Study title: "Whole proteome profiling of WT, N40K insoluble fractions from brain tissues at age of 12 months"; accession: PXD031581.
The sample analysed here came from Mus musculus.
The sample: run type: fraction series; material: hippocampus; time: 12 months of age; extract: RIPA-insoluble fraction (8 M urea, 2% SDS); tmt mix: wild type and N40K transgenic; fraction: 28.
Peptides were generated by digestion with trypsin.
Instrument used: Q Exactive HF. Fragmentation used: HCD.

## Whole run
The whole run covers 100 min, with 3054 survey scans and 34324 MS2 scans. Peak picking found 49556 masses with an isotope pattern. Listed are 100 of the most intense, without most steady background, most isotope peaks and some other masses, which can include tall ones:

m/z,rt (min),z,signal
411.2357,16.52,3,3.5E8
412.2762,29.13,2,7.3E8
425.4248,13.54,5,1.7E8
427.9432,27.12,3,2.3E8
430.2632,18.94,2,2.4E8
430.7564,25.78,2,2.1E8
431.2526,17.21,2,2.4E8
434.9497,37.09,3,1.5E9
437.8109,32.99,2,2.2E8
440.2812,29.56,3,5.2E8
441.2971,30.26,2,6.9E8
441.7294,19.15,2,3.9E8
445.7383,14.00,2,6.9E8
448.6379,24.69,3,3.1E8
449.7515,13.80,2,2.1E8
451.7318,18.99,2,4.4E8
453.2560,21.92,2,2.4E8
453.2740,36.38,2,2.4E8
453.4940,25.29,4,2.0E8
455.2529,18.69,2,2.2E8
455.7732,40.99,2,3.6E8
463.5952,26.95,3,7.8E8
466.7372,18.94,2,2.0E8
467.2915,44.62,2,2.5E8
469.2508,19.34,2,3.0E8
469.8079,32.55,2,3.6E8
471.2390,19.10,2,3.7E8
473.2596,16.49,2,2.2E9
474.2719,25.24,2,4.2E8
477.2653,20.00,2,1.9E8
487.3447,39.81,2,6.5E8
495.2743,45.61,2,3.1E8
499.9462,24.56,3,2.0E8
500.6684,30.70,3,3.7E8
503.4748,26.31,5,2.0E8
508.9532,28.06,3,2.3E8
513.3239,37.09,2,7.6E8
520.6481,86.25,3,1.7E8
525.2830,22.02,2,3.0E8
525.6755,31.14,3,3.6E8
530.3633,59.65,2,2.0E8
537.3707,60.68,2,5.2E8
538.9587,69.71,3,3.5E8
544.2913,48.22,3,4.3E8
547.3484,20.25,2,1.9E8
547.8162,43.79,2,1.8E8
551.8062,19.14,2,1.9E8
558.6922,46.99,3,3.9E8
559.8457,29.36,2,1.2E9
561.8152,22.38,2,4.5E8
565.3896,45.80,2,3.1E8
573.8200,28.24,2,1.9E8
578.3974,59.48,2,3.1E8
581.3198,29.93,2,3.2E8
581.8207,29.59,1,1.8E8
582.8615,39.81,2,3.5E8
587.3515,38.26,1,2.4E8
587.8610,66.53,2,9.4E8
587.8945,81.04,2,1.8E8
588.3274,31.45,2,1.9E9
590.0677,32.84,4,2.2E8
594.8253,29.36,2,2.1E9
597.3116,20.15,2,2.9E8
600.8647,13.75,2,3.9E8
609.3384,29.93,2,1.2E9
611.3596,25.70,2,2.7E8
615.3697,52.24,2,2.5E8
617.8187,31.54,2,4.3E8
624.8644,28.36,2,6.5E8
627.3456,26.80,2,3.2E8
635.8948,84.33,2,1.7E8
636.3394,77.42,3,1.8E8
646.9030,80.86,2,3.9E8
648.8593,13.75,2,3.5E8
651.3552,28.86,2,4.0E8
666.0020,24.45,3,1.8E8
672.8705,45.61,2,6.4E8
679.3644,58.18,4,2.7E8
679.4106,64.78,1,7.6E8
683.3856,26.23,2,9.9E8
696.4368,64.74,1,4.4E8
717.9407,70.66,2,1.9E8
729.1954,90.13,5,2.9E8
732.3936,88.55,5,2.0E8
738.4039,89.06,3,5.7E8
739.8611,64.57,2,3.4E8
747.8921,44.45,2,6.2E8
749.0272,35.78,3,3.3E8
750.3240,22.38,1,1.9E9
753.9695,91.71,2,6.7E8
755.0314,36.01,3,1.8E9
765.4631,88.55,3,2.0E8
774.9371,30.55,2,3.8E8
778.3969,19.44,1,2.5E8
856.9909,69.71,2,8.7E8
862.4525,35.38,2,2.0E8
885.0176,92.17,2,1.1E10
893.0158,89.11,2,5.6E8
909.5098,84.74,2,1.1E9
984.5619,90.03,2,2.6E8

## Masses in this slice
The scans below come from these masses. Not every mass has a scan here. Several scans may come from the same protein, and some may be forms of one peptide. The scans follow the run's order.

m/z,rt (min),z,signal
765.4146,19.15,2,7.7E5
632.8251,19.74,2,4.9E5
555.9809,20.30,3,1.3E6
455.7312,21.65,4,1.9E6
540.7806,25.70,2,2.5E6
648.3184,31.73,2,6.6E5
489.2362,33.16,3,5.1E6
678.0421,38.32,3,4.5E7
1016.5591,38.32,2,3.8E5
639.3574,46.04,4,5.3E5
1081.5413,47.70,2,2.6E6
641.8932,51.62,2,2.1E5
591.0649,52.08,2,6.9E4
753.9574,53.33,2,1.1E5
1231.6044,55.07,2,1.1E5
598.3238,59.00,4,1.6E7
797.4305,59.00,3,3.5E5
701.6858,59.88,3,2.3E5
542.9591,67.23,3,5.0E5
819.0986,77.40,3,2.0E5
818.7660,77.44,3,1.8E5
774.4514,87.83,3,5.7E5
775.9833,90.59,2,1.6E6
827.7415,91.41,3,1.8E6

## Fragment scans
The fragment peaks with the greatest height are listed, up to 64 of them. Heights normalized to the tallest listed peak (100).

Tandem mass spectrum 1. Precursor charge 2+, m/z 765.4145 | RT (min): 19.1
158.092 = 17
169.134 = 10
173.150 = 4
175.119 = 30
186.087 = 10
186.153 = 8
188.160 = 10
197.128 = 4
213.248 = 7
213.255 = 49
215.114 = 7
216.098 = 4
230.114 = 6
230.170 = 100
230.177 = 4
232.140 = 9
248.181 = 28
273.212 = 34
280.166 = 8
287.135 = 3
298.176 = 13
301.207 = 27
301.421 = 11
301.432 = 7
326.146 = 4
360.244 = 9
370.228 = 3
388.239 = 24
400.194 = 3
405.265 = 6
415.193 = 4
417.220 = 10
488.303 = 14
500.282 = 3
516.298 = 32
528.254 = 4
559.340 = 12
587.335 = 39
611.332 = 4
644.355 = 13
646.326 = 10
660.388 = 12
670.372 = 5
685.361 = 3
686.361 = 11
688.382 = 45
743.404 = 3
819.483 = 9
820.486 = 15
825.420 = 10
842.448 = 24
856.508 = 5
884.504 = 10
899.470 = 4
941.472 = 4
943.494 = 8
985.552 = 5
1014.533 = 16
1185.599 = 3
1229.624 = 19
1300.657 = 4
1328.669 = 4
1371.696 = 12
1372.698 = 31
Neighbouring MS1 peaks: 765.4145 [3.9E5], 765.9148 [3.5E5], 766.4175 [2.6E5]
Candidate peptides:
- (+229.16)-ASQATPVTQGQGR: 0.99
Source protein: Synapsin-1 (Syn1, O88935)
Peak annotations: y1 at 175.119, y2 at 232.140, y4 at 417.220, y6 at 646.326, y8 at 842.448, y9 at 943.494, y10 at 1014.533, y12 at 1229.624, b1 at 301.207, b2 at 388.239, b3 at 516.298, b4 at 587.335, b5 at 688.382, b7 at 884.504, b8 at 985.552, y1-NH3 at 158.092, y2-NH3 at 215.114, y4-NH3 at 400.194, y5-NH3 at 528.254, y8-NH3 at 825.420, b2-H2O at 370.228, b5-H2O at 670.372, a1 at 273.212, a2 at 360.244, a3 at 488.303, a4 at 559.340, a5 at 660.388, a7 at 856.508, internal PV-CO at 169.134, internal QG at 186.087, internal PV at 197.128, internal SQ at 216.098, internal TQ at 230.114, internal TPV-H2O at 280.166, internal SQA at 287.135, internal TPV at 298.176, internal TQGQ at 415.193, whole tag at 230.170

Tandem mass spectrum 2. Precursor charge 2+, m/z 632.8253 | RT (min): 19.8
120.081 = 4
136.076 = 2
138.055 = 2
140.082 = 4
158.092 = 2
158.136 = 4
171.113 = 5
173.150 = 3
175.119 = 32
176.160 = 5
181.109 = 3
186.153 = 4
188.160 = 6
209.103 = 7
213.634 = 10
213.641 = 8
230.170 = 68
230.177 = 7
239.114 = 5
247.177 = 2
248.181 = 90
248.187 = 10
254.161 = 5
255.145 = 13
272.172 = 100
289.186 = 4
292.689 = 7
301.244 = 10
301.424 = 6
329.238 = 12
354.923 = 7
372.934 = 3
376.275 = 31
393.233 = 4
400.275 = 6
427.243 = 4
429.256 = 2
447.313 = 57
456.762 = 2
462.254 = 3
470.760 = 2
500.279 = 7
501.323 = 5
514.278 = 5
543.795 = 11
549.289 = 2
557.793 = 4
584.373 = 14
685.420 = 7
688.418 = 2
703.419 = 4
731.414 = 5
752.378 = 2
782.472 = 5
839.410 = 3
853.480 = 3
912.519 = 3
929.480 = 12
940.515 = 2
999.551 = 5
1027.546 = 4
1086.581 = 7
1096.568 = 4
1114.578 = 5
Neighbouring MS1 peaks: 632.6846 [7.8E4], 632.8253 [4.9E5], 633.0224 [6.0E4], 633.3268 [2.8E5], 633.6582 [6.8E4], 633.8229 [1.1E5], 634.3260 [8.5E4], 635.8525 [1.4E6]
Candidate peptides:
- (+229.16)-VATTEM(+15.99)DPR: 0.99
Source protein: EPM2A-interacting protein 1 (Epm2aip1, Q8VEH5)
Peak annotations: y1 at 175.119, y2 at 272.172, b1 at 329.238, b2 at 400.275, b3 at 501.323, b5 at 731.414, y1-NH3 at 158.092, y2-H2O at 254.161, y2-NH3 at 255.145, b7-CH4SO at 929.480, a1 at 301.244, a5 at 703.419, whole tag at 230.170

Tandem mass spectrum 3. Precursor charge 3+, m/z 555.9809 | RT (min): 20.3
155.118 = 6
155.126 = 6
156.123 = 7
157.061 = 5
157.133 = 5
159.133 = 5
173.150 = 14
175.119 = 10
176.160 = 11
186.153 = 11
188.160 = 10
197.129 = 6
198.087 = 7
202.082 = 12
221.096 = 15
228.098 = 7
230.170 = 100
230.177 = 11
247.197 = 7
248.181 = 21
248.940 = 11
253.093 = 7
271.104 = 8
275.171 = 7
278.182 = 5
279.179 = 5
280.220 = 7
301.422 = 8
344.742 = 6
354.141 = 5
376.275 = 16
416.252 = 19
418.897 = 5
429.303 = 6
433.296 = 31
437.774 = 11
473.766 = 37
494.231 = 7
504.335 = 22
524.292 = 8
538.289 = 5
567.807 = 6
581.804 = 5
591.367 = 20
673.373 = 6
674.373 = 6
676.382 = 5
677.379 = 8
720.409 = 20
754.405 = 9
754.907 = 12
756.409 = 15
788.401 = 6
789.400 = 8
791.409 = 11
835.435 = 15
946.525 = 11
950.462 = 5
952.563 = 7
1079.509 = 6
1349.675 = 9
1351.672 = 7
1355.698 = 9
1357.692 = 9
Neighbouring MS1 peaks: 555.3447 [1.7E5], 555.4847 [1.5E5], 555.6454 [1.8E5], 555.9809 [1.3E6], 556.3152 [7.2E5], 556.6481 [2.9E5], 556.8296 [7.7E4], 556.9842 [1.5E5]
Candidate peptides:
- (+229.16)-K(+229.16)EDDESAGK(+229.16): 0.99
Source protein: Leucine-rich repeat-containing protein 7 (Lrrc7, Q80TE7)
Peak annotations: y1 at 376.275, y2 at 433.296, y3 at 504.335, y4 at 591.367, y5 at 720.409, y6 at 835.435, y7 at 950.462, y8 at 1079.509, b3 2+ at 416.252, b4 at 946.525, b4 2+ at 473.766, b5 2+ at 538.289, b6 2+ at 581.804, whole tag at 230.170

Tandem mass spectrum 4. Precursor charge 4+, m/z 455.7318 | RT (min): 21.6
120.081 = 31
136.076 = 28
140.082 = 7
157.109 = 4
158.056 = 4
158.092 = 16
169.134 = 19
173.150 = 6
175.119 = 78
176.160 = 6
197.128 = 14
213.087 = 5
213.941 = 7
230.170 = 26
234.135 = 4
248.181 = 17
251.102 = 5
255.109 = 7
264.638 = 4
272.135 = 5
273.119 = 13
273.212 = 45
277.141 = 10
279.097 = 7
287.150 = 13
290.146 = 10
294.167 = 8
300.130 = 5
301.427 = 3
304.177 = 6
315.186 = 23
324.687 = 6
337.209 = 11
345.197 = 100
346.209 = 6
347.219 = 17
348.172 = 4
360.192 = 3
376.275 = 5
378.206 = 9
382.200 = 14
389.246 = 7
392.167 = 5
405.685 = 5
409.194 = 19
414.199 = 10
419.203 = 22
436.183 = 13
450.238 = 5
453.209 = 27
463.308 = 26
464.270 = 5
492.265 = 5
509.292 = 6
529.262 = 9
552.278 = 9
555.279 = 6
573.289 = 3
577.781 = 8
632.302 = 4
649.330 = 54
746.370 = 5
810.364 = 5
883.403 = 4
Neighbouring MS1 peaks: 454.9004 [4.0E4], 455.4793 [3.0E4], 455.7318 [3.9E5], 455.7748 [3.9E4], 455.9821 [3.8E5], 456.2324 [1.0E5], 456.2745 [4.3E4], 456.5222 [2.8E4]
Candidate peptides:
- (+229.16)-DFRDHRDPVYDR: 0.99
Source protein: Nuclear receptor coactivator 5 (Ncoa5, Q91W39)
Peak annotations: y1 at 175.119, y2 at 290.146, y3 at 453.209, y4 at 552.278, y5 at 649.330, y8 2+ at 529.262, b1 at 345.197, b2 at 492.265, b3 2+ at 324.687, b4 2+ at 382.200, y1-H2O at 157.109, y1-NH3 at 158.092, y2-H2O at 272.135, y2-NH3 at 273.119, y3-NH3 at 436.183, y5-NH3 at 632.302, b4-NH3 at 746.370, b7-NH3 2+ at 577.781, a2 at 464.270, internal PV-CO at 169.134, internal PV at 197.128, internal DP at 213.087, internal YD-CO at 251.102, internal YD at 279.097, internal HR at 294.167, internal FR at 304.177, internal PVY at 360.192, internal RDH at 409.194, internal FRD at 419.203, imm. F at 120.081, imm. Y at 136.076, whole tag at 230.170

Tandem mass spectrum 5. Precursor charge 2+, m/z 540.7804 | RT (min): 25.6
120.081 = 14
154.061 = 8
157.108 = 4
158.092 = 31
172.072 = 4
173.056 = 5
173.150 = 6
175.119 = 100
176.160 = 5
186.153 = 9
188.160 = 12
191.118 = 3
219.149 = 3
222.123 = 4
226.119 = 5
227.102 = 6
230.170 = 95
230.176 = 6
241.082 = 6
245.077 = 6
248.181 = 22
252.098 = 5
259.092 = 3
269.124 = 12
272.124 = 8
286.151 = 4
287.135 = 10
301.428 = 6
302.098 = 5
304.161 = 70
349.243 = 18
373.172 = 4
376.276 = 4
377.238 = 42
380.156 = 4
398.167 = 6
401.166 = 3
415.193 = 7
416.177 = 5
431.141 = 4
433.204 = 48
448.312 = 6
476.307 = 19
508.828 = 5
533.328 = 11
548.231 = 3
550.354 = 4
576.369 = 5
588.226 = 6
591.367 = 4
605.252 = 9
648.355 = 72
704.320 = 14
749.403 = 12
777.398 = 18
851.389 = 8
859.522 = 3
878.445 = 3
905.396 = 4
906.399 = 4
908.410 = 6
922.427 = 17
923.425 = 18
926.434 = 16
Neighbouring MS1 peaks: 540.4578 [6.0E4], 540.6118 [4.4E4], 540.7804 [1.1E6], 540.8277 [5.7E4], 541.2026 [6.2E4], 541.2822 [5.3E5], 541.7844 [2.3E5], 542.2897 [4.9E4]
Candidate peptides:
- (+229.16)-FVGDEER: 0.99
Source protein: EPM2A-interacting protein 1 (Epm2aip1, Q8VEH5)
Peak annotations: y1 at 175.119, y2 at 304.161, y3 at 433.204, y4 at 548.231, y5 at 605.252, y6 at 704.320, b1 at 377.238, b2 at 476.307, b3 at 533.328, b4 at 648.355, b5 at 777.398, y1-H2O at 157.108, y1-NH3 at 158.092, y2-H2O at 286.151, y2-NH3 at 287.135, y3-H2O at 415.193, y3-NH3 at 416.177, y5-NH3 at 588.226, a1 at 349.243, a2 at 448.312, a5 at 749.403, internal GD at 173.056, internal EE-H2O at 241.082, internal DE at 245.077, internal EE at 259.092, internal VGD at 272.124, internal GDE at 302.098, internal VGDE at 401.166, internal GDEE at 431.141, imm. F at 120.081, whole tag at 230.170

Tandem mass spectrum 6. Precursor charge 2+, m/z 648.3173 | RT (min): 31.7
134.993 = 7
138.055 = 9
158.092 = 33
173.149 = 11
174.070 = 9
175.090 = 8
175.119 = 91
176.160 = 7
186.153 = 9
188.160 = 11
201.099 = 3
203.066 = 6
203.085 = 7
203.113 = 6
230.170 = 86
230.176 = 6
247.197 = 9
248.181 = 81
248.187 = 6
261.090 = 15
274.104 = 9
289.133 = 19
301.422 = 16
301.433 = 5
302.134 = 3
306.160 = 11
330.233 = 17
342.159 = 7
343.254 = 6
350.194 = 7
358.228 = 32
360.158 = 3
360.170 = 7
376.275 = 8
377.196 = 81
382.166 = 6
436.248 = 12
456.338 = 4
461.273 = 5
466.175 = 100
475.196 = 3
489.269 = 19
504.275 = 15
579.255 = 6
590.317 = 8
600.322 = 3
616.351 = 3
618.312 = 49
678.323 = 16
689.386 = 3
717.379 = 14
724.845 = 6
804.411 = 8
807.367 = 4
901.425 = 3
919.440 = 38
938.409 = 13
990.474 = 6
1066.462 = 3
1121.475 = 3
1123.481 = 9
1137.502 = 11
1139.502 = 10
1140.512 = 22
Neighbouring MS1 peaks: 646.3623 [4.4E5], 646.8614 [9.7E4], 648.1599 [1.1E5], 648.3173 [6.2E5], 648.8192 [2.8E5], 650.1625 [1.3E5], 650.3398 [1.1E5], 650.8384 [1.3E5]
Candidate peptides:
- (+229.16)-QMEVSDAMR: 0.99
Source protein: Centriolin (Cntrl, A2AL36)
Peak annotations: y1 at 175.119, y2 at 306.160, y3 at 377.196, y5 at 579.255, y6 at 678.323, y7 at 807.367, y8 at 938.409, b1 at 358.228, b2 at 489.269, b3 at 618.312, b4 at 717.379, b5 at 804.411, b6 at 919.440, b7 at 990.474, y1-NH3 at 158.092, y2-NH3 at 289.133, y3-NH3 at 360.170, y4-NH3 at 475.196, b6-H2O at 901.425, a1 at 330.233, a2 at 461.273, a3 at 590.317, a4 at 689.386, internal AM-CO at 175.090, internal SD at 203.066, internal AM at 203.085, internal ME at 261.090, internal SDA at 274.104, internal VSD at 302.134, internal MEV at 360.158, whole tag at 230.170

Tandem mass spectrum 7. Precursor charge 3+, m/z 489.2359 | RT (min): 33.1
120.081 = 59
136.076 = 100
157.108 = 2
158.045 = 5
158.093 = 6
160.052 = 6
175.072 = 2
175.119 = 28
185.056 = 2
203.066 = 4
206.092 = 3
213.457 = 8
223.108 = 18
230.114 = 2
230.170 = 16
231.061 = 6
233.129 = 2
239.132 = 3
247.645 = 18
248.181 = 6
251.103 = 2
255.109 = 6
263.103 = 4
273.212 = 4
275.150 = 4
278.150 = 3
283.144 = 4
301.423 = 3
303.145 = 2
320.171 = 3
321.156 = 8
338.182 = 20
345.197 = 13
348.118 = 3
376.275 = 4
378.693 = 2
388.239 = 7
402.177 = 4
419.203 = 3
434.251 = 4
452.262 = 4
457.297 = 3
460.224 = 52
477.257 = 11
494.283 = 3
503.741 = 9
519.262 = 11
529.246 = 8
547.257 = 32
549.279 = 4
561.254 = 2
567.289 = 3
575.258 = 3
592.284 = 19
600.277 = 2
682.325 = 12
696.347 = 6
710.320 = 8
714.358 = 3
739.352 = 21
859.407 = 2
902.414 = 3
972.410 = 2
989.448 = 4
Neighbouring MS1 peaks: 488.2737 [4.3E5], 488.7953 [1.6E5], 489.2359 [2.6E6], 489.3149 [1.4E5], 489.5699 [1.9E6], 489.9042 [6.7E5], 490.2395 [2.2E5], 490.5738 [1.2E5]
Candidate peptides:
- (+229.16)-DDSYFDRYR: 0.99
Source protein: Nuclear receptor coactivator 5 (Ncoa5, Q91W39)
Peak annotations: y1 at 175.119, y2 at 338.182, y3 at 494.283, y3 2+ at 247.645, y5 2+ at 378.693, y7 2+ at 503.741, y8 2+ at 561.254, b1 at 345.197, b2 at 460.224, b3 at 547.257, b4 at 710.320, b6 at 972.410, y1-H2O at 157.108, y1-NH3 at 158.093, y2-H2O at 320.171, y2-NH3 at 321.156, y3-NH3 at 477.257, y3-NH3 2+ at 239.132, y4-NH3 at 592.284, y5-NH3 at 739.352, y6-NH3 at 902.414, y7-NH3 at 989.448, b3-H2O at 529.246, a3 at 519.262, a4 at 682.325, internal DS-CO at 175.072, internal DS-H2O at 185.056, internal DS at 203.066, internal SY-CO at 223.108, internal SY at 251.103, internal FD at 263.103, internal FDR at 419.203, imm. F at 120.081, imm. Y at 136.076, whole tag at 230.170

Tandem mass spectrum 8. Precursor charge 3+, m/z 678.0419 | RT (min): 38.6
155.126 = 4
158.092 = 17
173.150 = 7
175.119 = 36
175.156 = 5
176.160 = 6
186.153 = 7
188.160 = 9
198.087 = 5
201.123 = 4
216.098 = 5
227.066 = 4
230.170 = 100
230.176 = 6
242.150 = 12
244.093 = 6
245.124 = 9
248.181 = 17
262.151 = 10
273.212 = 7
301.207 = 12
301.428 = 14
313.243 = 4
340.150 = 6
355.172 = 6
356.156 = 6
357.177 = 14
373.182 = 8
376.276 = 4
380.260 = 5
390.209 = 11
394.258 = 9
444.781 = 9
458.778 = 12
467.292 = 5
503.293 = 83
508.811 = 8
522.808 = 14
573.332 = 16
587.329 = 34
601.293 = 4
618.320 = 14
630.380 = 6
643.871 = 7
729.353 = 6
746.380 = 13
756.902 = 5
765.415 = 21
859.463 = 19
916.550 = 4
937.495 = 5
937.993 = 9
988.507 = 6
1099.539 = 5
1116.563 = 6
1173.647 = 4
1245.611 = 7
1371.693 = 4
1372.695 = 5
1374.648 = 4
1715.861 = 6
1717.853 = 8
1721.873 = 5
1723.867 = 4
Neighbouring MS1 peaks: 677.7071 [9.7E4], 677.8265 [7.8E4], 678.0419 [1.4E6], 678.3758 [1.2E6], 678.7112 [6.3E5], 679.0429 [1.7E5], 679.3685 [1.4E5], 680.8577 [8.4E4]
Candidate peptides:
- (+229.16)-AK(+229.16)EEQELQDIQSR: 0.99
Source protein: Neuronal membrane glycoprotein M6-b (Gpm6b, P35803)
Peak annotations: y1 at 175.119, y2 at 262.151, y3 at 390.209, y4 at 503.293, y5 at 618.320, y6 at 746.380, y7 at 859.463, y8 at 988.507, y9 at 1116.563, y10 at 1245.611, y11 at 1374.648, b1 at 301.207, b3 2+ at 394.258, b4 at 916.550, b4 2+ at 458.778, b5 2+ at 522.808, b6 at 1173.647, b6 2+ at 587.329, b7 2+ at 643.871, b9 2+ at 765.415, y1-NH3 at 158.092, y2-NH3 at 245.124, y3-NH3 at 373.182, y5-NH3 at 601.293, y6-NH3 at 729.353, y9-NH3 at 1099.539, b9-NH3 2+ at 756.902, a1 at 273.212, internal QS-H2O at 198.087, internal QS at 216.098, internal LQ at 242.150, internal QD at 244.093, internal LQD at 357.177, whole tag at 230.170

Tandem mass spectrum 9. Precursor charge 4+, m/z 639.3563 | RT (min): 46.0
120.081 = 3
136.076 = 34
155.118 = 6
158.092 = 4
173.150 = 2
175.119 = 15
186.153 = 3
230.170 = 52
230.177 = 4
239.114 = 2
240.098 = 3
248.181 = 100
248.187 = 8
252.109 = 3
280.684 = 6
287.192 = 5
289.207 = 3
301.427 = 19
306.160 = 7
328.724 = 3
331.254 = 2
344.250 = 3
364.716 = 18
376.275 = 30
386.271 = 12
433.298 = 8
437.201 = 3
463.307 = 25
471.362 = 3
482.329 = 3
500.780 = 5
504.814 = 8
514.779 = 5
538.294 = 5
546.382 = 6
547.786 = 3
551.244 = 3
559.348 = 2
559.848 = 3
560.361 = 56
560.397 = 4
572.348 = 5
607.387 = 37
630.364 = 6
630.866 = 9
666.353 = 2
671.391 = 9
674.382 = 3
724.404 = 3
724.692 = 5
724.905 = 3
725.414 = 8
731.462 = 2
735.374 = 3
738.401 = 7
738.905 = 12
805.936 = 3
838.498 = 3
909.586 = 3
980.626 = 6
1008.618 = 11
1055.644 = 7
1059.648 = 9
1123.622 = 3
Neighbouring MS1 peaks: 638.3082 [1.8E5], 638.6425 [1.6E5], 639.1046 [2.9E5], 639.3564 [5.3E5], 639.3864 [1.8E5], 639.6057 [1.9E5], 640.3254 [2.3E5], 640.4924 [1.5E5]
Candidate peptides:
- (+229.16)-RIPPPFAHNSEYVQQPSK(+229.16) with an M+1 precursor: 0.90
Source protein: Leucine-rich repeat-containing protein 7 (Lrrc7, Q80TE7)
Peak annotations: y1 at 376.275, y2 at 463.307, y3 at 560.361, y3 2+ at 280.684, b1 at 386.271, b7 at 1008.618, b7 2+ at 504.814, b9 2+ at 630.364, b11 2+ at 738.401, y4-NH3 at 671.391, b2-NH3 at 482.329, a2 at 471.362, a7 at 980.626, imm. F at 120.081, imm. Y at 136.076, whole tag at 230.170, b9 2+ isotope at 630.866, b11 2+ isotope at 738.905

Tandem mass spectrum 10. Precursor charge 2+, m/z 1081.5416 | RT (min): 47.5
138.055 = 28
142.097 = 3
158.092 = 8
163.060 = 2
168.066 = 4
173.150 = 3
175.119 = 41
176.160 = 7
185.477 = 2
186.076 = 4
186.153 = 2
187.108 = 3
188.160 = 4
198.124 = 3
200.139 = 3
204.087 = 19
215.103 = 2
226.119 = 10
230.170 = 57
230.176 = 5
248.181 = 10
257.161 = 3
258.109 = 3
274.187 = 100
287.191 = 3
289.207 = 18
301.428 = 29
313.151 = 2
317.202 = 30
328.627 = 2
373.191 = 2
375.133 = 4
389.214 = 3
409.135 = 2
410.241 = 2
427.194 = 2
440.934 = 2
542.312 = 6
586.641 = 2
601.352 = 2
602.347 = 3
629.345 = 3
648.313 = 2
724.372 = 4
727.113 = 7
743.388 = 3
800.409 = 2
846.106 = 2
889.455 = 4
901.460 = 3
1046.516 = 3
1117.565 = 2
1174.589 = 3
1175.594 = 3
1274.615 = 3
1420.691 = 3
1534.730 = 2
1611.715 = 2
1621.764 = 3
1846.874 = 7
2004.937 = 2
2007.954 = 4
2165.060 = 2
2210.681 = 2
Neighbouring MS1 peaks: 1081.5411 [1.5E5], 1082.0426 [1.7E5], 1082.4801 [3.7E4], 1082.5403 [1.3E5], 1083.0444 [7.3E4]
Candidate peptides:
- (+229.16)-SPQSNGTSGVEQIC(+57.02)VDVR: 0.99
Source protein: Neuronal membrane glycoprotein M6-b (Gpm6b, P35803)
Peak annotations: y1 at 175.119, y2 at 274.187, y3 at 389.214, y5 at 648.313, y7 at 889.455, y9 at 1117.565, y10 at 1174.589, b1 at 317.202, b3 at 542.312, b4 at 629.345, b5 at 743.388, b6 at 800.409, b7 at 901.460, y1-NH3 at 158.092, y2-NH3 at 257.161, a1 at 289.207, a4 at 601.352, internal VD-CO at 187.108, internal PQ-CO at 198.124, internal VD at 215.103, internal PQ at 226.119, internal EQ at 258.109, internal PQS at 313.151, internal IC(+57.02)V at 373.191, internal C(+57.02)VD at 375.133, internal PQSN at 427.194, whole tag at 230.170, y10 isotope at 1175.594

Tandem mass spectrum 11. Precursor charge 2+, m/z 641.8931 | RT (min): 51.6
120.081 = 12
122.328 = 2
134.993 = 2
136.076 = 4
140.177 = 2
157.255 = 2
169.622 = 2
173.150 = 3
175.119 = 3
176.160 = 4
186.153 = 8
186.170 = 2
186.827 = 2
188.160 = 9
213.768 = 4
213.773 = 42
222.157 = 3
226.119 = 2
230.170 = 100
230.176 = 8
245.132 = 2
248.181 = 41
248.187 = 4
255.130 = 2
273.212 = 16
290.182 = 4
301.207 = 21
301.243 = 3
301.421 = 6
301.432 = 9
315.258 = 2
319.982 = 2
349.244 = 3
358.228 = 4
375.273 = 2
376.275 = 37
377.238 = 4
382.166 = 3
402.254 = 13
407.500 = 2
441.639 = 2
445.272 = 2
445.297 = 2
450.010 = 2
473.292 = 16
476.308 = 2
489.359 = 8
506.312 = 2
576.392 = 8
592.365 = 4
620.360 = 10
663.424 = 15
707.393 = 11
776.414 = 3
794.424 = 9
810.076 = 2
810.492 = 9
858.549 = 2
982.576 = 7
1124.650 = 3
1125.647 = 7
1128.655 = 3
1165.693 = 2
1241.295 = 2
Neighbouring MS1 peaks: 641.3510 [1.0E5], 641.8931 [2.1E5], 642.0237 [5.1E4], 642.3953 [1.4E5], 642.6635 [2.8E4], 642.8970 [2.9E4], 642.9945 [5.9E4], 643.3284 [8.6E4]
Candidate peptides:
- (+229.16)-ATAFSSLK(+229.16): 0.99
Source protein: Serine palmitoyltransferase 1 (Sptlc1, O35704)
Peak annotations: y1 at 376.275, y2 at 489.359, y3 at 576.392, y4 at 663.424, y5 at 810.492, y7 at 982.576, b1 at 301.207, b2 at 402.254, b3 at 473.292, b4 at 620.360, b5 at 707.393, b6 at 794.424, b6-H2O at 776.414, a1 at 273.212, a3 at 445.297, a4 at 592.365, imm. F at 120.081, whole tag at 230.170

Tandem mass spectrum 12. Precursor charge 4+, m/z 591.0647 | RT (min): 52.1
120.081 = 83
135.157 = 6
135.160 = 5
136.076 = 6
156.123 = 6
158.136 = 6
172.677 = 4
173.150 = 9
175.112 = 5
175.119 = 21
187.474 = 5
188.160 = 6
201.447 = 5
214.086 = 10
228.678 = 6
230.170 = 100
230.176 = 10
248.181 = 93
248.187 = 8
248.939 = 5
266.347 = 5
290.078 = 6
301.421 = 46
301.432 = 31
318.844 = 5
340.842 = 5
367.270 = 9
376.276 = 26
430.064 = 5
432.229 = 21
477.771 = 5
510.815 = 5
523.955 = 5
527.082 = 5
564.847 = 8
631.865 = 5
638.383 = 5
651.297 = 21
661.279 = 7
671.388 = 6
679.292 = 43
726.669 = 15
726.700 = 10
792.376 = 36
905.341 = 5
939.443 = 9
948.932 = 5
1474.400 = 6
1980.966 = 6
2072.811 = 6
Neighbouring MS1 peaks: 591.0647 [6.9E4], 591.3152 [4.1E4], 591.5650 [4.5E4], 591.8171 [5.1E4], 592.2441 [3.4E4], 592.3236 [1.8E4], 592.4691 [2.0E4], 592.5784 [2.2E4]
Candidate peptides:
- (+229.16)-SDC(+57.02)SLFM(+15.99)FGSHNK(+229.16)K(+229.16): 0.95
Source protein: Ribosome production factor 2 homolog (Rpf2, Q9JJ80)
Peak annotations: y1 at 376.276, y2 2+ at 367.270, y6 2+ at 564.847, y7 2+ at 638.383, y9 3+ at 523.955, b2 at 432.229, b4 at 679.292, b5 at 792.376, b6 at 939.443, b4-H2O at 661.279, a4 at 651.297, imm. F at 120.081, whole tag at 230.170

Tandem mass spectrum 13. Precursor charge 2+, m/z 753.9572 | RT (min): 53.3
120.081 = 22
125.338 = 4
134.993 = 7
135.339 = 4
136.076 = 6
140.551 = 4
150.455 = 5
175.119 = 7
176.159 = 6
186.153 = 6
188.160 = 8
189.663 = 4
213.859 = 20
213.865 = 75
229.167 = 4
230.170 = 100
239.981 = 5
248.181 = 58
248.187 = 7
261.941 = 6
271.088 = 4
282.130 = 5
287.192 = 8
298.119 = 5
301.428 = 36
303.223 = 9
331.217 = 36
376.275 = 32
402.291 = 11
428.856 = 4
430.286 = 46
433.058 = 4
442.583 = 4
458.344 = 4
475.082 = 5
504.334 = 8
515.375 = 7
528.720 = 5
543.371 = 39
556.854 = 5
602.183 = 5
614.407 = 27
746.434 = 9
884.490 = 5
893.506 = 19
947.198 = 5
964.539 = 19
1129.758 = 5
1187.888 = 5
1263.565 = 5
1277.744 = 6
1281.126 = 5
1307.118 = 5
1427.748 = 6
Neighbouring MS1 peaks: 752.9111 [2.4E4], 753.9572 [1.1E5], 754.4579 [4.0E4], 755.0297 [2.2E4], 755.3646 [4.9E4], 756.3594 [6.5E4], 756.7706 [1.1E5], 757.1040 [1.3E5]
Candidate peptides:
- (+229.16)-TVIAFGGQQK(+229.16): 0.99
Source protein: ATP-dependent translocase ABCB1 (Abcb1b, P06795)
Peak annotations: y1 at 376.275, y2 at 504.334, y5 at 746.434, y6 at 893.506, y7 at 964.539, b1 at 331.217, b2 at 430.286, b3 at 543.371, b4 at 614.407, a1 at 303.223, a2 at 402.291, a3 at 515.375, imm. F at 120.081, whole tag at 230.170

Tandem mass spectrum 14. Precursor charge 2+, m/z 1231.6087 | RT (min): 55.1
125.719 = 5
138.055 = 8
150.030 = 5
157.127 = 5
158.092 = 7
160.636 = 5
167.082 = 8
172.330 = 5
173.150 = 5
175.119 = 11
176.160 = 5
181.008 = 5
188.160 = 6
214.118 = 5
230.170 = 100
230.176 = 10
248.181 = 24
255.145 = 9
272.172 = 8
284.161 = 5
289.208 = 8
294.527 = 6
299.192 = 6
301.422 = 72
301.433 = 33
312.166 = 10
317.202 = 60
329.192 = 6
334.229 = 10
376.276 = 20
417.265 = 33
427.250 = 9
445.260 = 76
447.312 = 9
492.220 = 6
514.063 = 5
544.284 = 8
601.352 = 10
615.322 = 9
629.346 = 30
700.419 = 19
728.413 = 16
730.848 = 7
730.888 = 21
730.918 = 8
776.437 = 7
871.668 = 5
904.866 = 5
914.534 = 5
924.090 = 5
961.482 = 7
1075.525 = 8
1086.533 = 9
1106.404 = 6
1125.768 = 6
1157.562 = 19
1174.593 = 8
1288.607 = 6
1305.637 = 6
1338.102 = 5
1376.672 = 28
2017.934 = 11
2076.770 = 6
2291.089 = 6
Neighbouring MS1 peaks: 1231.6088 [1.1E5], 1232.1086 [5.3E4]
Candidate peptides:
- (+229.16)-SQPSVNEDAMVNAQFASQGPR: 0.99
Source protein: Leucine-rich repeat-containing protein 7 (Lrrc7, Q80TE7)
Peak annotations: y1 at 175.119, y2 at 272.172, y3 at 329.192, y5 at 544.284, y6 at 615.322, y9 at 961.482, y10 at 1075.525, y11 at 1174.593, y12 at 1305.637, y13 at 1376.672, y19 at 2017.934, b1 at 317.202, b2 at 445.260, b4 at 629.346, b5 at 728.413, b8 at 1086.533, b9 at 1157.562, b10 at 1288.607, y1-NH3 at 158.092, y2-NH3 at 255.145, y3-NH3 at 312.166, b2-H2O at 427.250, a1 at 289.208, a2 at 417.265, a4 at 601.352, a5 at 700.419, internal VN at 214.118, internal PSV at 284.161, whole tag at 230.170

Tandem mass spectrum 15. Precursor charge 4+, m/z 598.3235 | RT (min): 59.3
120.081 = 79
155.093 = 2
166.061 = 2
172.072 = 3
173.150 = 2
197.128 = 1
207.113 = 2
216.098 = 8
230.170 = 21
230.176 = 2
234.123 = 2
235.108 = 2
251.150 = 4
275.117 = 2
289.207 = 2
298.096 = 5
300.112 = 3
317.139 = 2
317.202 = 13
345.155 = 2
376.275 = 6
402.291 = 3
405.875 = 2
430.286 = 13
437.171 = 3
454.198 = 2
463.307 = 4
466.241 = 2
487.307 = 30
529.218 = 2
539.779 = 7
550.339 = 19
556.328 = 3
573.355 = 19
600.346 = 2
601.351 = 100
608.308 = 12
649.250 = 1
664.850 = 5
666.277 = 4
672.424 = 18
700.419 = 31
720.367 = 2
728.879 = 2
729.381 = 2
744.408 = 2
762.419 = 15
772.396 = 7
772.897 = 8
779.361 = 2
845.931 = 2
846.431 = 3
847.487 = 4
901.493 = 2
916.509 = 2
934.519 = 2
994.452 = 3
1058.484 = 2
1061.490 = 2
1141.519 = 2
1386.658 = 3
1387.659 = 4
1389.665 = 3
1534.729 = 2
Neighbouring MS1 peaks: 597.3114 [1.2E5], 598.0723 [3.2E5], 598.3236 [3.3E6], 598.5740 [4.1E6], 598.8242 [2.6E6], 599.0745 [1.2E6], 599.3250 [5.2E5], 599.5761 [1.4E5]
Candidate peptides:
- (+229.16)-SLGNVFSQIHC(+57.02)RPDSSK(+229.16): 0.99
Source protein: Leucine-rich repeat-containing protein 7 (Lrrc7, Q80TE7)
Peak annotations: y1 at 376.275, y2 at 463.307, y3 at 550.339, y5 at 762.419, y7 2+ at 539.779, y8 2+ at 608.308, y8 3+ at 405.875, y9 2+ at 664.850, y10 2+ at 728.879, y11 2+ at 772.396, y12 2+ at 845.931, b1 at 317.202, b2 at 430.286, b3 at 487.307, b4 at 601.351, b5 at 700.419, b6 at 847.487, b7 at 934.519, y5-H2O at 744.408, y6-NH3 at 901.493, y10-NH3 2+ at 720.367, b7-H2O at 916.509, a1 at 289.207, a2 at 402.291, a4 at 573.355, a5 at 672.424, internal GN at 172.072, internal FS-CO at 207.113, internal SQ at 216.098, internal FS at 235.108, internal IH at 251.150, internal HC(+57.02) at 298.096, internal C(+57.02)R at 317.139, internal HC(+57.02)R at 454.198, internal SQIH at 466.241, internal C(+57.02)RPD at 529.218, imm. F at 120.081, whole tag at 230.170, y10 2+ isotope at 729.381, y11 2+ isotope at 772.897, y12 2+ isotope at 846.431

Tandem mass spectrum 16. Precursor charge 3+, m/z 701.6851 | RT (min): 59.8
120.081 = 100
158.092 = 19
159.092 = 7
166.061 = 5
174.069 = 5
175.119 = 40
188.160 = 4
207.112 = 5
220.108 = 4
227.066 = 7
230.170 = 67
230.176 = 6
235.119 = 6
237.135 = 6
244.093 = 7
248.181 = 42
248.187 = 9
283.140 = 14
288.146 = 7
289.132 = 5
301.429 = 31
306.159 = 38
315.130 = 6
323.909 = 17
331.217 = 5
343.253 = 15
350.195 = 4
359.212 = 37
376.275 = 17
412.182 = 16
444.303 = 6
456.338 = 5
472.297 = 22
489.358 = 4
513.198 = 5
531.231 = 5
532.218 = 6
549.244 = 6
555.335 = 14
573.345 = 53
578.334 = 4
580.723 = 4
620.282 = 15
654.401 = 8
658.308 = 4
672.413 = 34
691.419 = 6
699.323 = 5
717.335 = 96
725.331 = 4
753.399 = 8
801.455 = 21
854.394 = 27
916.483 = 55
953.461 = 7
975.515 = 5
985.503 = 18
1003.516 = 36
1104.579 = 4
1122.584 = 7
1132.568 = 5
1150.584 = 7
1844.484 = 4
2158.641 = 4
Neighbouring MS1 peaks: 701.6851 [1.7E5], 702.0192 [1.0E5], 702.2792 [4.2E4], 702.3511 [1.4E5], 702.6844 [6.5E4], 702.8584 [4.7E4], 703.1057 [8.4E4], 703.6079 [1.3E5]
Candidate peptides:
- (+229.16)-EITVEDSFVHPANEMR: 0.99
Source protein: Leucine-rich repeat-containing protein 7 (Lrrc7, Q80TE7)
Peak annotations: y1 at 175.119, y2 at 306.159, y4 at 549.244, y5 at 620.282, y6 at 717.335, y7 at 854.394, y8 at 953.461, b1 at 359.212, b2 at 472.297, b3 at 573.345, b4 at 672.413, b5 at 801.455, b6 at 916.483, b7 at 1003.516, b8 at 1150.584, y1-NH3 at 158.092, y2-NH3 at 289.132, y4-H2O at 531.231, y4-NH3 at 532.218, y6-H2O at 699.323, b3-H2O at 555.335, b4-H2O at 654.401, b7-H2O at 985.503, b8-H2O at 1132.568, a1 at 331.217, a2 at 444.303, a7 at 975.515, a8 at 1122.584, internal HP at 235.119, internal VH at 237.135, internal NE at 244.093, internal PAN at 283.140, internal ANE at 315.130, internal PANE at 412.182, imm. F at 120.081, whole tag at 230.170

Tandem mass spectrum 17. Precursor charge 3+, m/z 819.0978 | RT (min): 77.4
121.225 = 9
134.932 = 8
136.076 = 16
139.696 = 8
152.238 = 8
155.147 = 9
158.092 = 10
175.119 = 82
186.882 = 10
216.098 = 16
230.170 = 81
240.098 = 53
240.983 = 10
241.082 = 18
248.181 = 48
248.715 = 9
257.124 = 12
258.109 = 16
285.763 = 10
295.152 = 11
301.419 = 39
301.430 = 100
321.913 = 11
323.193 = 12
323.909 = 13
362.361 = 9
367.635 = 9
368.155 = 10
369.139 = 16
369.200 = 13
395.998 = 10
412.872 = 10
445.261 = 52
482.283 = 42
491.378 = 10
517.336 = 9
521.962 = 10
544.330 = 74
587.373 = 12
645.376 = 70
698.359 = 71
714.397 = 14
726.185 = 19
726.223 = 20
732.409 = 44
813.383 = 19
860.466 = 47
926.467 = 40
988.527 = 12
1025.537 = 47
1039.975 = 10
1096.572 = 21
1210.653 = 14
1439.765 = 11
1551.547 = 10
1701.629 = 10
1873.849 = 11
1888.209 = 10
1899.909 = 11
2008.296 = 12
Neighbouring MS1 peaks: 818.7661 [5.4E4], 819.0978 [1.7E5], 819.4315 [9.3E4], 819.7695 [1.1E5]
Candidate peptides:
- (+229.16)-SQVTSQQQELAVLDSELGHR with an M+1 precursor: 0.98
Source protein: Centriolin (Cntrl, A2AL36)
Peak annotations: y1 at 175.119, y3 at 369.200, y4 at 482.283, y6 at 698.359, y7 at 813.383, y8 at 926.467, y9 at 1025.537, y10 at 1096.572, b2 at 445.261, b3 at 544.330, b4 at 645.376, b5 at 732.409, b6 at 860.466, b7 at 988.527, y1-NH3 at 158.092, y2-NH3 at 295.152, b5-H2O at 714.397, internal SQ at 216.098, internal QE-H2O at 240.098, internal QQ at 257.124, internal QE at 258.109, whole tag at 230.170

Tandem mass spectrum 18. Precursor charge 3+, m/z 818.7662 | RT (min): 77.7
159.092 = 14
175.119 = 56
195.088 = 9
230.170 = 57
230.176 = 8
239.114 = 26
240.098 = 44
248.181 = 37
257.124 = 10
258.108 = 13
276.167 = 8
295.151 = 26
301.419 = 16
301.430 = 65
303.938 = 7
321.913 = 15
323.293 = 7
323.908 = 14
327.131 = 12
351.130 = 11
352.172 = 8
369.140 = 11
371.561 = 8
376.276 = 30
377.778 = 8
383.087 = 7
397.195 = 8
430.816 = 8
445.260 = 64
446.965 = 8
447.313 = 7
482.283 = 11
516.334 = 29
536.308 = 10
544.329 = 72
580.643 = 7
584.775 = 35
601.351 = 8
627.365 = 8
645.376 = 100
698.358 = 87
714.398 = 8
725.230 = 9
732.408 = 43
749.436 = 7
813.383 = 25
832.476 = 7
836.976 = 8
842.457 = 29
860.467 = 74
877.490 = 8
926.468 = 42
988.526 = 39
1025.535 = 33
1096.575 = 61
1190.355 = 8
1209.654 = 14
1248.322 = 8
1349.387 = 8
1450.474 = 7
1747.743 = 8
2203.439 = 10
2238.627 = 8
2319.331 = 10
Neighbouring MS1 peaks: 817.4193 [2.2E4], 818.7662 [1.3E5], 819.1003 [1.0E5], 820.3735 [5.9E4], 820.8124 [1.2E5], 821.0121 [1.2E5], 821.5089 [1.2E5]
Candidate peptides:
- (+229.16)-SQVTSQQQELAVLDSELGHR: 0.99
Source protein: Centriolin (Cntrl, A2AL36)
Peak annotations: y1 at 175.119, y4 at 482.283, y6 at 698.358, y7 at 813.383, y8 at 926.468, y9 at 1025.535, y10 at 1096.575, y11 at 1209.654, b2 at 445.260, b3 at 544.329, b4 at 645.376, b5 at 732.408, b6 at 860.467, b7 at 988.526, y2-NH3 at 295.151, y3-NH3 at 352.172, b4-H2O at 627.365, b5-H2O at 714.398, b6-H2O at 842.457, a3 at 516.334, a6 at 832.476, internal GH at 195.088, internal QE-H2O at 240.098, internal QQ at 257.124, internal QE at 258.108, whole tag at 230.170

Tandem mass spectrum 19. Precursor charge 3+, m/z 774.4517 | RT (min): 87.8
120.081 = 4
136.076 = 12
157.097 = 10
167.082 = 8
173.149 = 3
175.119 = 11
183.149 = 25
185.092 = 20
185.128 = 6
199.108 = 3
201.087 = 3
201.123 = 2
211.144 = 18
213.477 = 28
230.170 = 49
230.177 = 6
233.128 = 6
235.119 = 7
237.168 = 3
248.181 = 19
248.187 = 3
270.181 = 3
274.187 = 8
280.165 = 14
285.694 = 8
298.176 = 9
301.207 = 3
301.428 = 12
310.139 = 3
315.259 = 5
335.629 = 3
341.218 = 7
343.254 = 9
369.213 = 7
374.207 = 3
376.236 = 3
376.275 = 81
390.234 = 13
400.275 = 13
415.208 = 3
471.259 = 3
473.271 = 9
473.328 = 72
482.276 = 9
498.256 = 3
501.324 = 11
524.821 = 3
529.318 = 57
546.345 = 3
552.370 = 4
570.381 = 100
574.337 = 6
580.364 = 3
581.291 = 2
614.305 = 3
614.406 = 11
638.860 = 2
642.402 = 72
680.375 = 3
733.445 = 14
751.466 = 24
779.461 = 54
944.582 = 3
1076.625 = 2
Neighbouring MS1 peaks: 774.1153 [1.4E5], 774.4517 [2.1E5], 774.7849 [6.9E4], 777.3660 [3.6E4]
Candidate peptides:
- (+229.16)-IGELHPSLAETPLYPPK(+229.16) with an M+1 precursor: 0.99
Source protein: Leucine-rich repeat-containing protein 7 (Lrrc7, Q80TE7)
Peak annotations: y1 at 376.275, y2 at 473.328, y2 2+ at 237.168, y3 at 570.381, y3 2+ at 285.694, y4 at 733.445, b1 at 343.254, b2 at 400.275, b3 at 529.318, b4 at 642.402, b5 at 779.461, b5 2+ at 390.234, b7 2+ at 482.276, b8 at 1076.625, b9 2+ at 574.337, b10 2+ at 638.860, y3-H2O at 552.370, b7-H2O 2+ at 473.271, b11-H2O 2+ at 680.375, a1 at 315.259, a3 at 501.324, a4 at 614.406, a5 at 751.466, internal PS-CO at 157.097, internal PS-H2O at 167.082, internal PL-CO at 183.149, internal PS at 185.092, internal LA at 185.128, internal TP at 199.108, internal AE at 201.087, internal SL at 201.123, internal PL at 211.144, internal HP at 235.119, internal PSL-H2O at 280.165, internal PSL at 298.176, internal PSLA at 369.213, internal PLY at 374.207, internal PLYP at 471.259, internal PSLAE at 498.256, imm. Y at 136.076, whole tag at 230.170

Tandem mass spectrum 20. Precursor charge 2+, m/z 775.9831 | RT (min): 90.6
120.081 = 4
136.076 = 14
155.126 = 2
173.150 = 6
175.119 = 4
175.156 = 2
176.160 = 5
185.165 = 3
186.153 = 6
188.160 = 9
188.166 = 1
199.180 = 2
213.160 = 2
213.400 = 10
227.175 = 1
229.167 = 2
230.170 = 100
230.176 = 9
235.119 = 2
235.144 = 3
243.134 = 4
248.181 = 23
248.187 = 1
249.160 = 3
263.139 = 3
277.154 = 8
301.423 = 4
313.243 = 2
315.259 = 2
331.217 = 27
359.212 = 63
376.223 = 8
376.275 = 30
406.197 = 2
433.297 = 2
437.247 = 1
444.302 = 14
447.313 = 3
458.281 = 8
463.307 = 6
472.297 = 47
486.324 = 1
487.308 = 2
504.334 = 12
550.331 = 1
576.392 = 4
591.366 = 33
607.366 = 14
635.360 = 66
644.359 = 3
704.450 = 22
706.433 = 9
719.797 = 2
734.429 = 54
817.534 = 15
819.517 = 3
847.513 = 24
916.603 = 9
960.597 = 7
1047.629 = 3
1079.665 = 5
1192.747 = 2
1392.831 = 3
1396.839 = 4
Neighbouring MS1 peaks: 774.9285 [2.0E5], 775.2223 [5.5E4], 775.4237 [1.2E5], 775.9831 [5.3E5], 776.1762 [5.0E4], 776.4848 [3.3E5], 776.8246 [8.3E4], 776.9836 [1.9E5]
Candidate peptides:
- (+229.16)-ELYVILSQK(+229.16): 0.99
Source protein: Vacuolar fusion protein CCZ1 homolog (Ccz1, Q8C1Y8)
Peak annotations: y1 at 376.275, y2 at 504.334, y3 at 591.366, y4 at 704.450, y5 at 817.534, y6 at 916.603, y7 at 1079.665, y8 at 1192.747, b1 at 359.212, b2 at 472.297, b3 at 635.360, b4 at 734.429, b5 at 847.513, b6 at 960.597, b7 at 1047.629, y2-H2O at 486.324, y2-NH3 at 487.308, a1 at 331.217, a2 at 444.302, a3 at 607.366, a4 at 706.433, a5 at 819.517, internal VI-CO at 185.165, internal IL-CO at 199.180, internal VI at 213.160, internal IL at 227.175, internal YV-CO at 235.144, internal LY-CO at 249.160, internal YV at 263.139, internal LY at 277.154, internal LYV at 376.223, imm. Y at 136.076, whole tag at 230.170

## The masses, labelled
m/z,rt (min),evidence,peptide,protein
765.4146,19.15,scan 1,(+229.16)-ASQATPVTQGQGR,Syn1
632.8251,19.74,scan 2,(+229.16)-VATTEM(+15.99)DPR,Epm2aip1
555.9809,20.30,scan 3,(+229.16)-K(+229.16)EDDESAGK(+229.16),Lrrc7
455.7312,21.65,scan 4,(+229.16)-DFRDHRDPVYDR,Ncoa5
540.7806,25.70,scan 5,(+229.16)-FVGDEER,Epm2aip1
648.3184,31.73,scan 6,(+229.16)-QMEVSDAMR,Cntrl
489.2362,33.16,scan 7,(+229.16)-DDSYFDRYR,Ncoa5
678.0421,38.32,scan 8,(+229.16)-AK(+229.16)EEQELQDIQSR,Gpm6b
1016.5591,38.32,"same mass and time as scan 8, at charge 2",(+229.16)-AK(+229.16)EEQELQDIQSR,Gpm6b
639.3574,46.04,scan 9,(+229.16)-RIPPPFAHNSEYVQQPSK(+229.16) with an M+1 precursor,Lrrc7
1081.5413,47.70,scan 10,(+229.16)-SPQSNGTSGVEQIC(+57.02)VDVR,Gpm6b
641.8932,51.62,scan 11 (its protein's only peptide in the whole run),(+229.16)-ATAFSSLK(+229.16),Sptlc1 (rests on one peptide)
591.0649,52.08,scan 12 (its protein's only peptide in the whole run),(+229.16)-SDC(+57.02)SLFM(+15.99)FGSHNK(+229.16)K(+229.16),Rpf2 (rests on one peptide)
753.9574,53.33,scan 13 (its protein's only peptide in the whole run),(+229.16)-TVIAFGGQQK(+229.16),Abcb1b (rests on one peptide)
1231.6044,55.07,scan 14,(+229.16)-SQPSVNEDAMVNAQFASQGPR,Lrrc7
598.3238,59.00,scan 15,(+229.16)-SLGNVFSQIHC(+57.02)RPDSSK(+229.16),Lrrc7
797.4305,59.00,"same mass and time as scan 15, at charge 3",(+229.16)-SLGNVFSQIHC(+57.02)RPDSSK(+229.16),Lrrc7
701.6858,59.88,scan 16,(+229.16)-EITVEDSFVHPANEMR,Lrrc7
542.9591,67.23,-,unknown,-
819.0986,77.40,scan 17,(+229.16)-SQVTSQQQELAVLDSELGHR with an M+1 precursor,Cntrl
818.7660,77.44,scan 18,(+229.16)-SQVTSQQQELAVLDSELGHR,Cntrl
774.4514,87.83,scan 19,(+229.16)-IGELHPSLAETPLYPPK(+229.16) with an M+1 precursor,Lrrc7
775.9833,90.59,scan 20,(+229.16)-ELYVILSQK(+229.16),Ccz1
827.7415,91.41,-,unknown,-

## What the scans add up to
- Scans 2 and 5: 2 peptides of EPM2A-interacting protein 1 (Epm2aip1, Q8VEH5). These scans cover residues 68-74 and 587-595 of its 606 residues.
- Scans 3, 9, 14, 15, 16 and 19: 6 peptides of Leucine-rich repeat-containing protein 7 (Lrrc7, Q80TE7). These scans cover residues 467-475, 623-655, 904-920, 1047-1064 and 1089-1109 of its 1490 residues.
- Scans 4 and 7: 2 peptides of Nuclear receptor coactivator 5 (Ncoa5, Q91W39). These scans cover residues 98-109 and 141-149 of its 579 residues.
- Scans 6, 17 and 18: 2 peptides of Centriolin (Cntrl, A2AL36). These scans cover residues 1590-1609 and 2153-2161 of its 2334 residues.
- Scans 8 and 10: 2 peptides of Neuronal membrane glycoprotein M6-b (Gpm6b, P35803). These scans cover residues 213-230 and 307-319 of its 328 residues.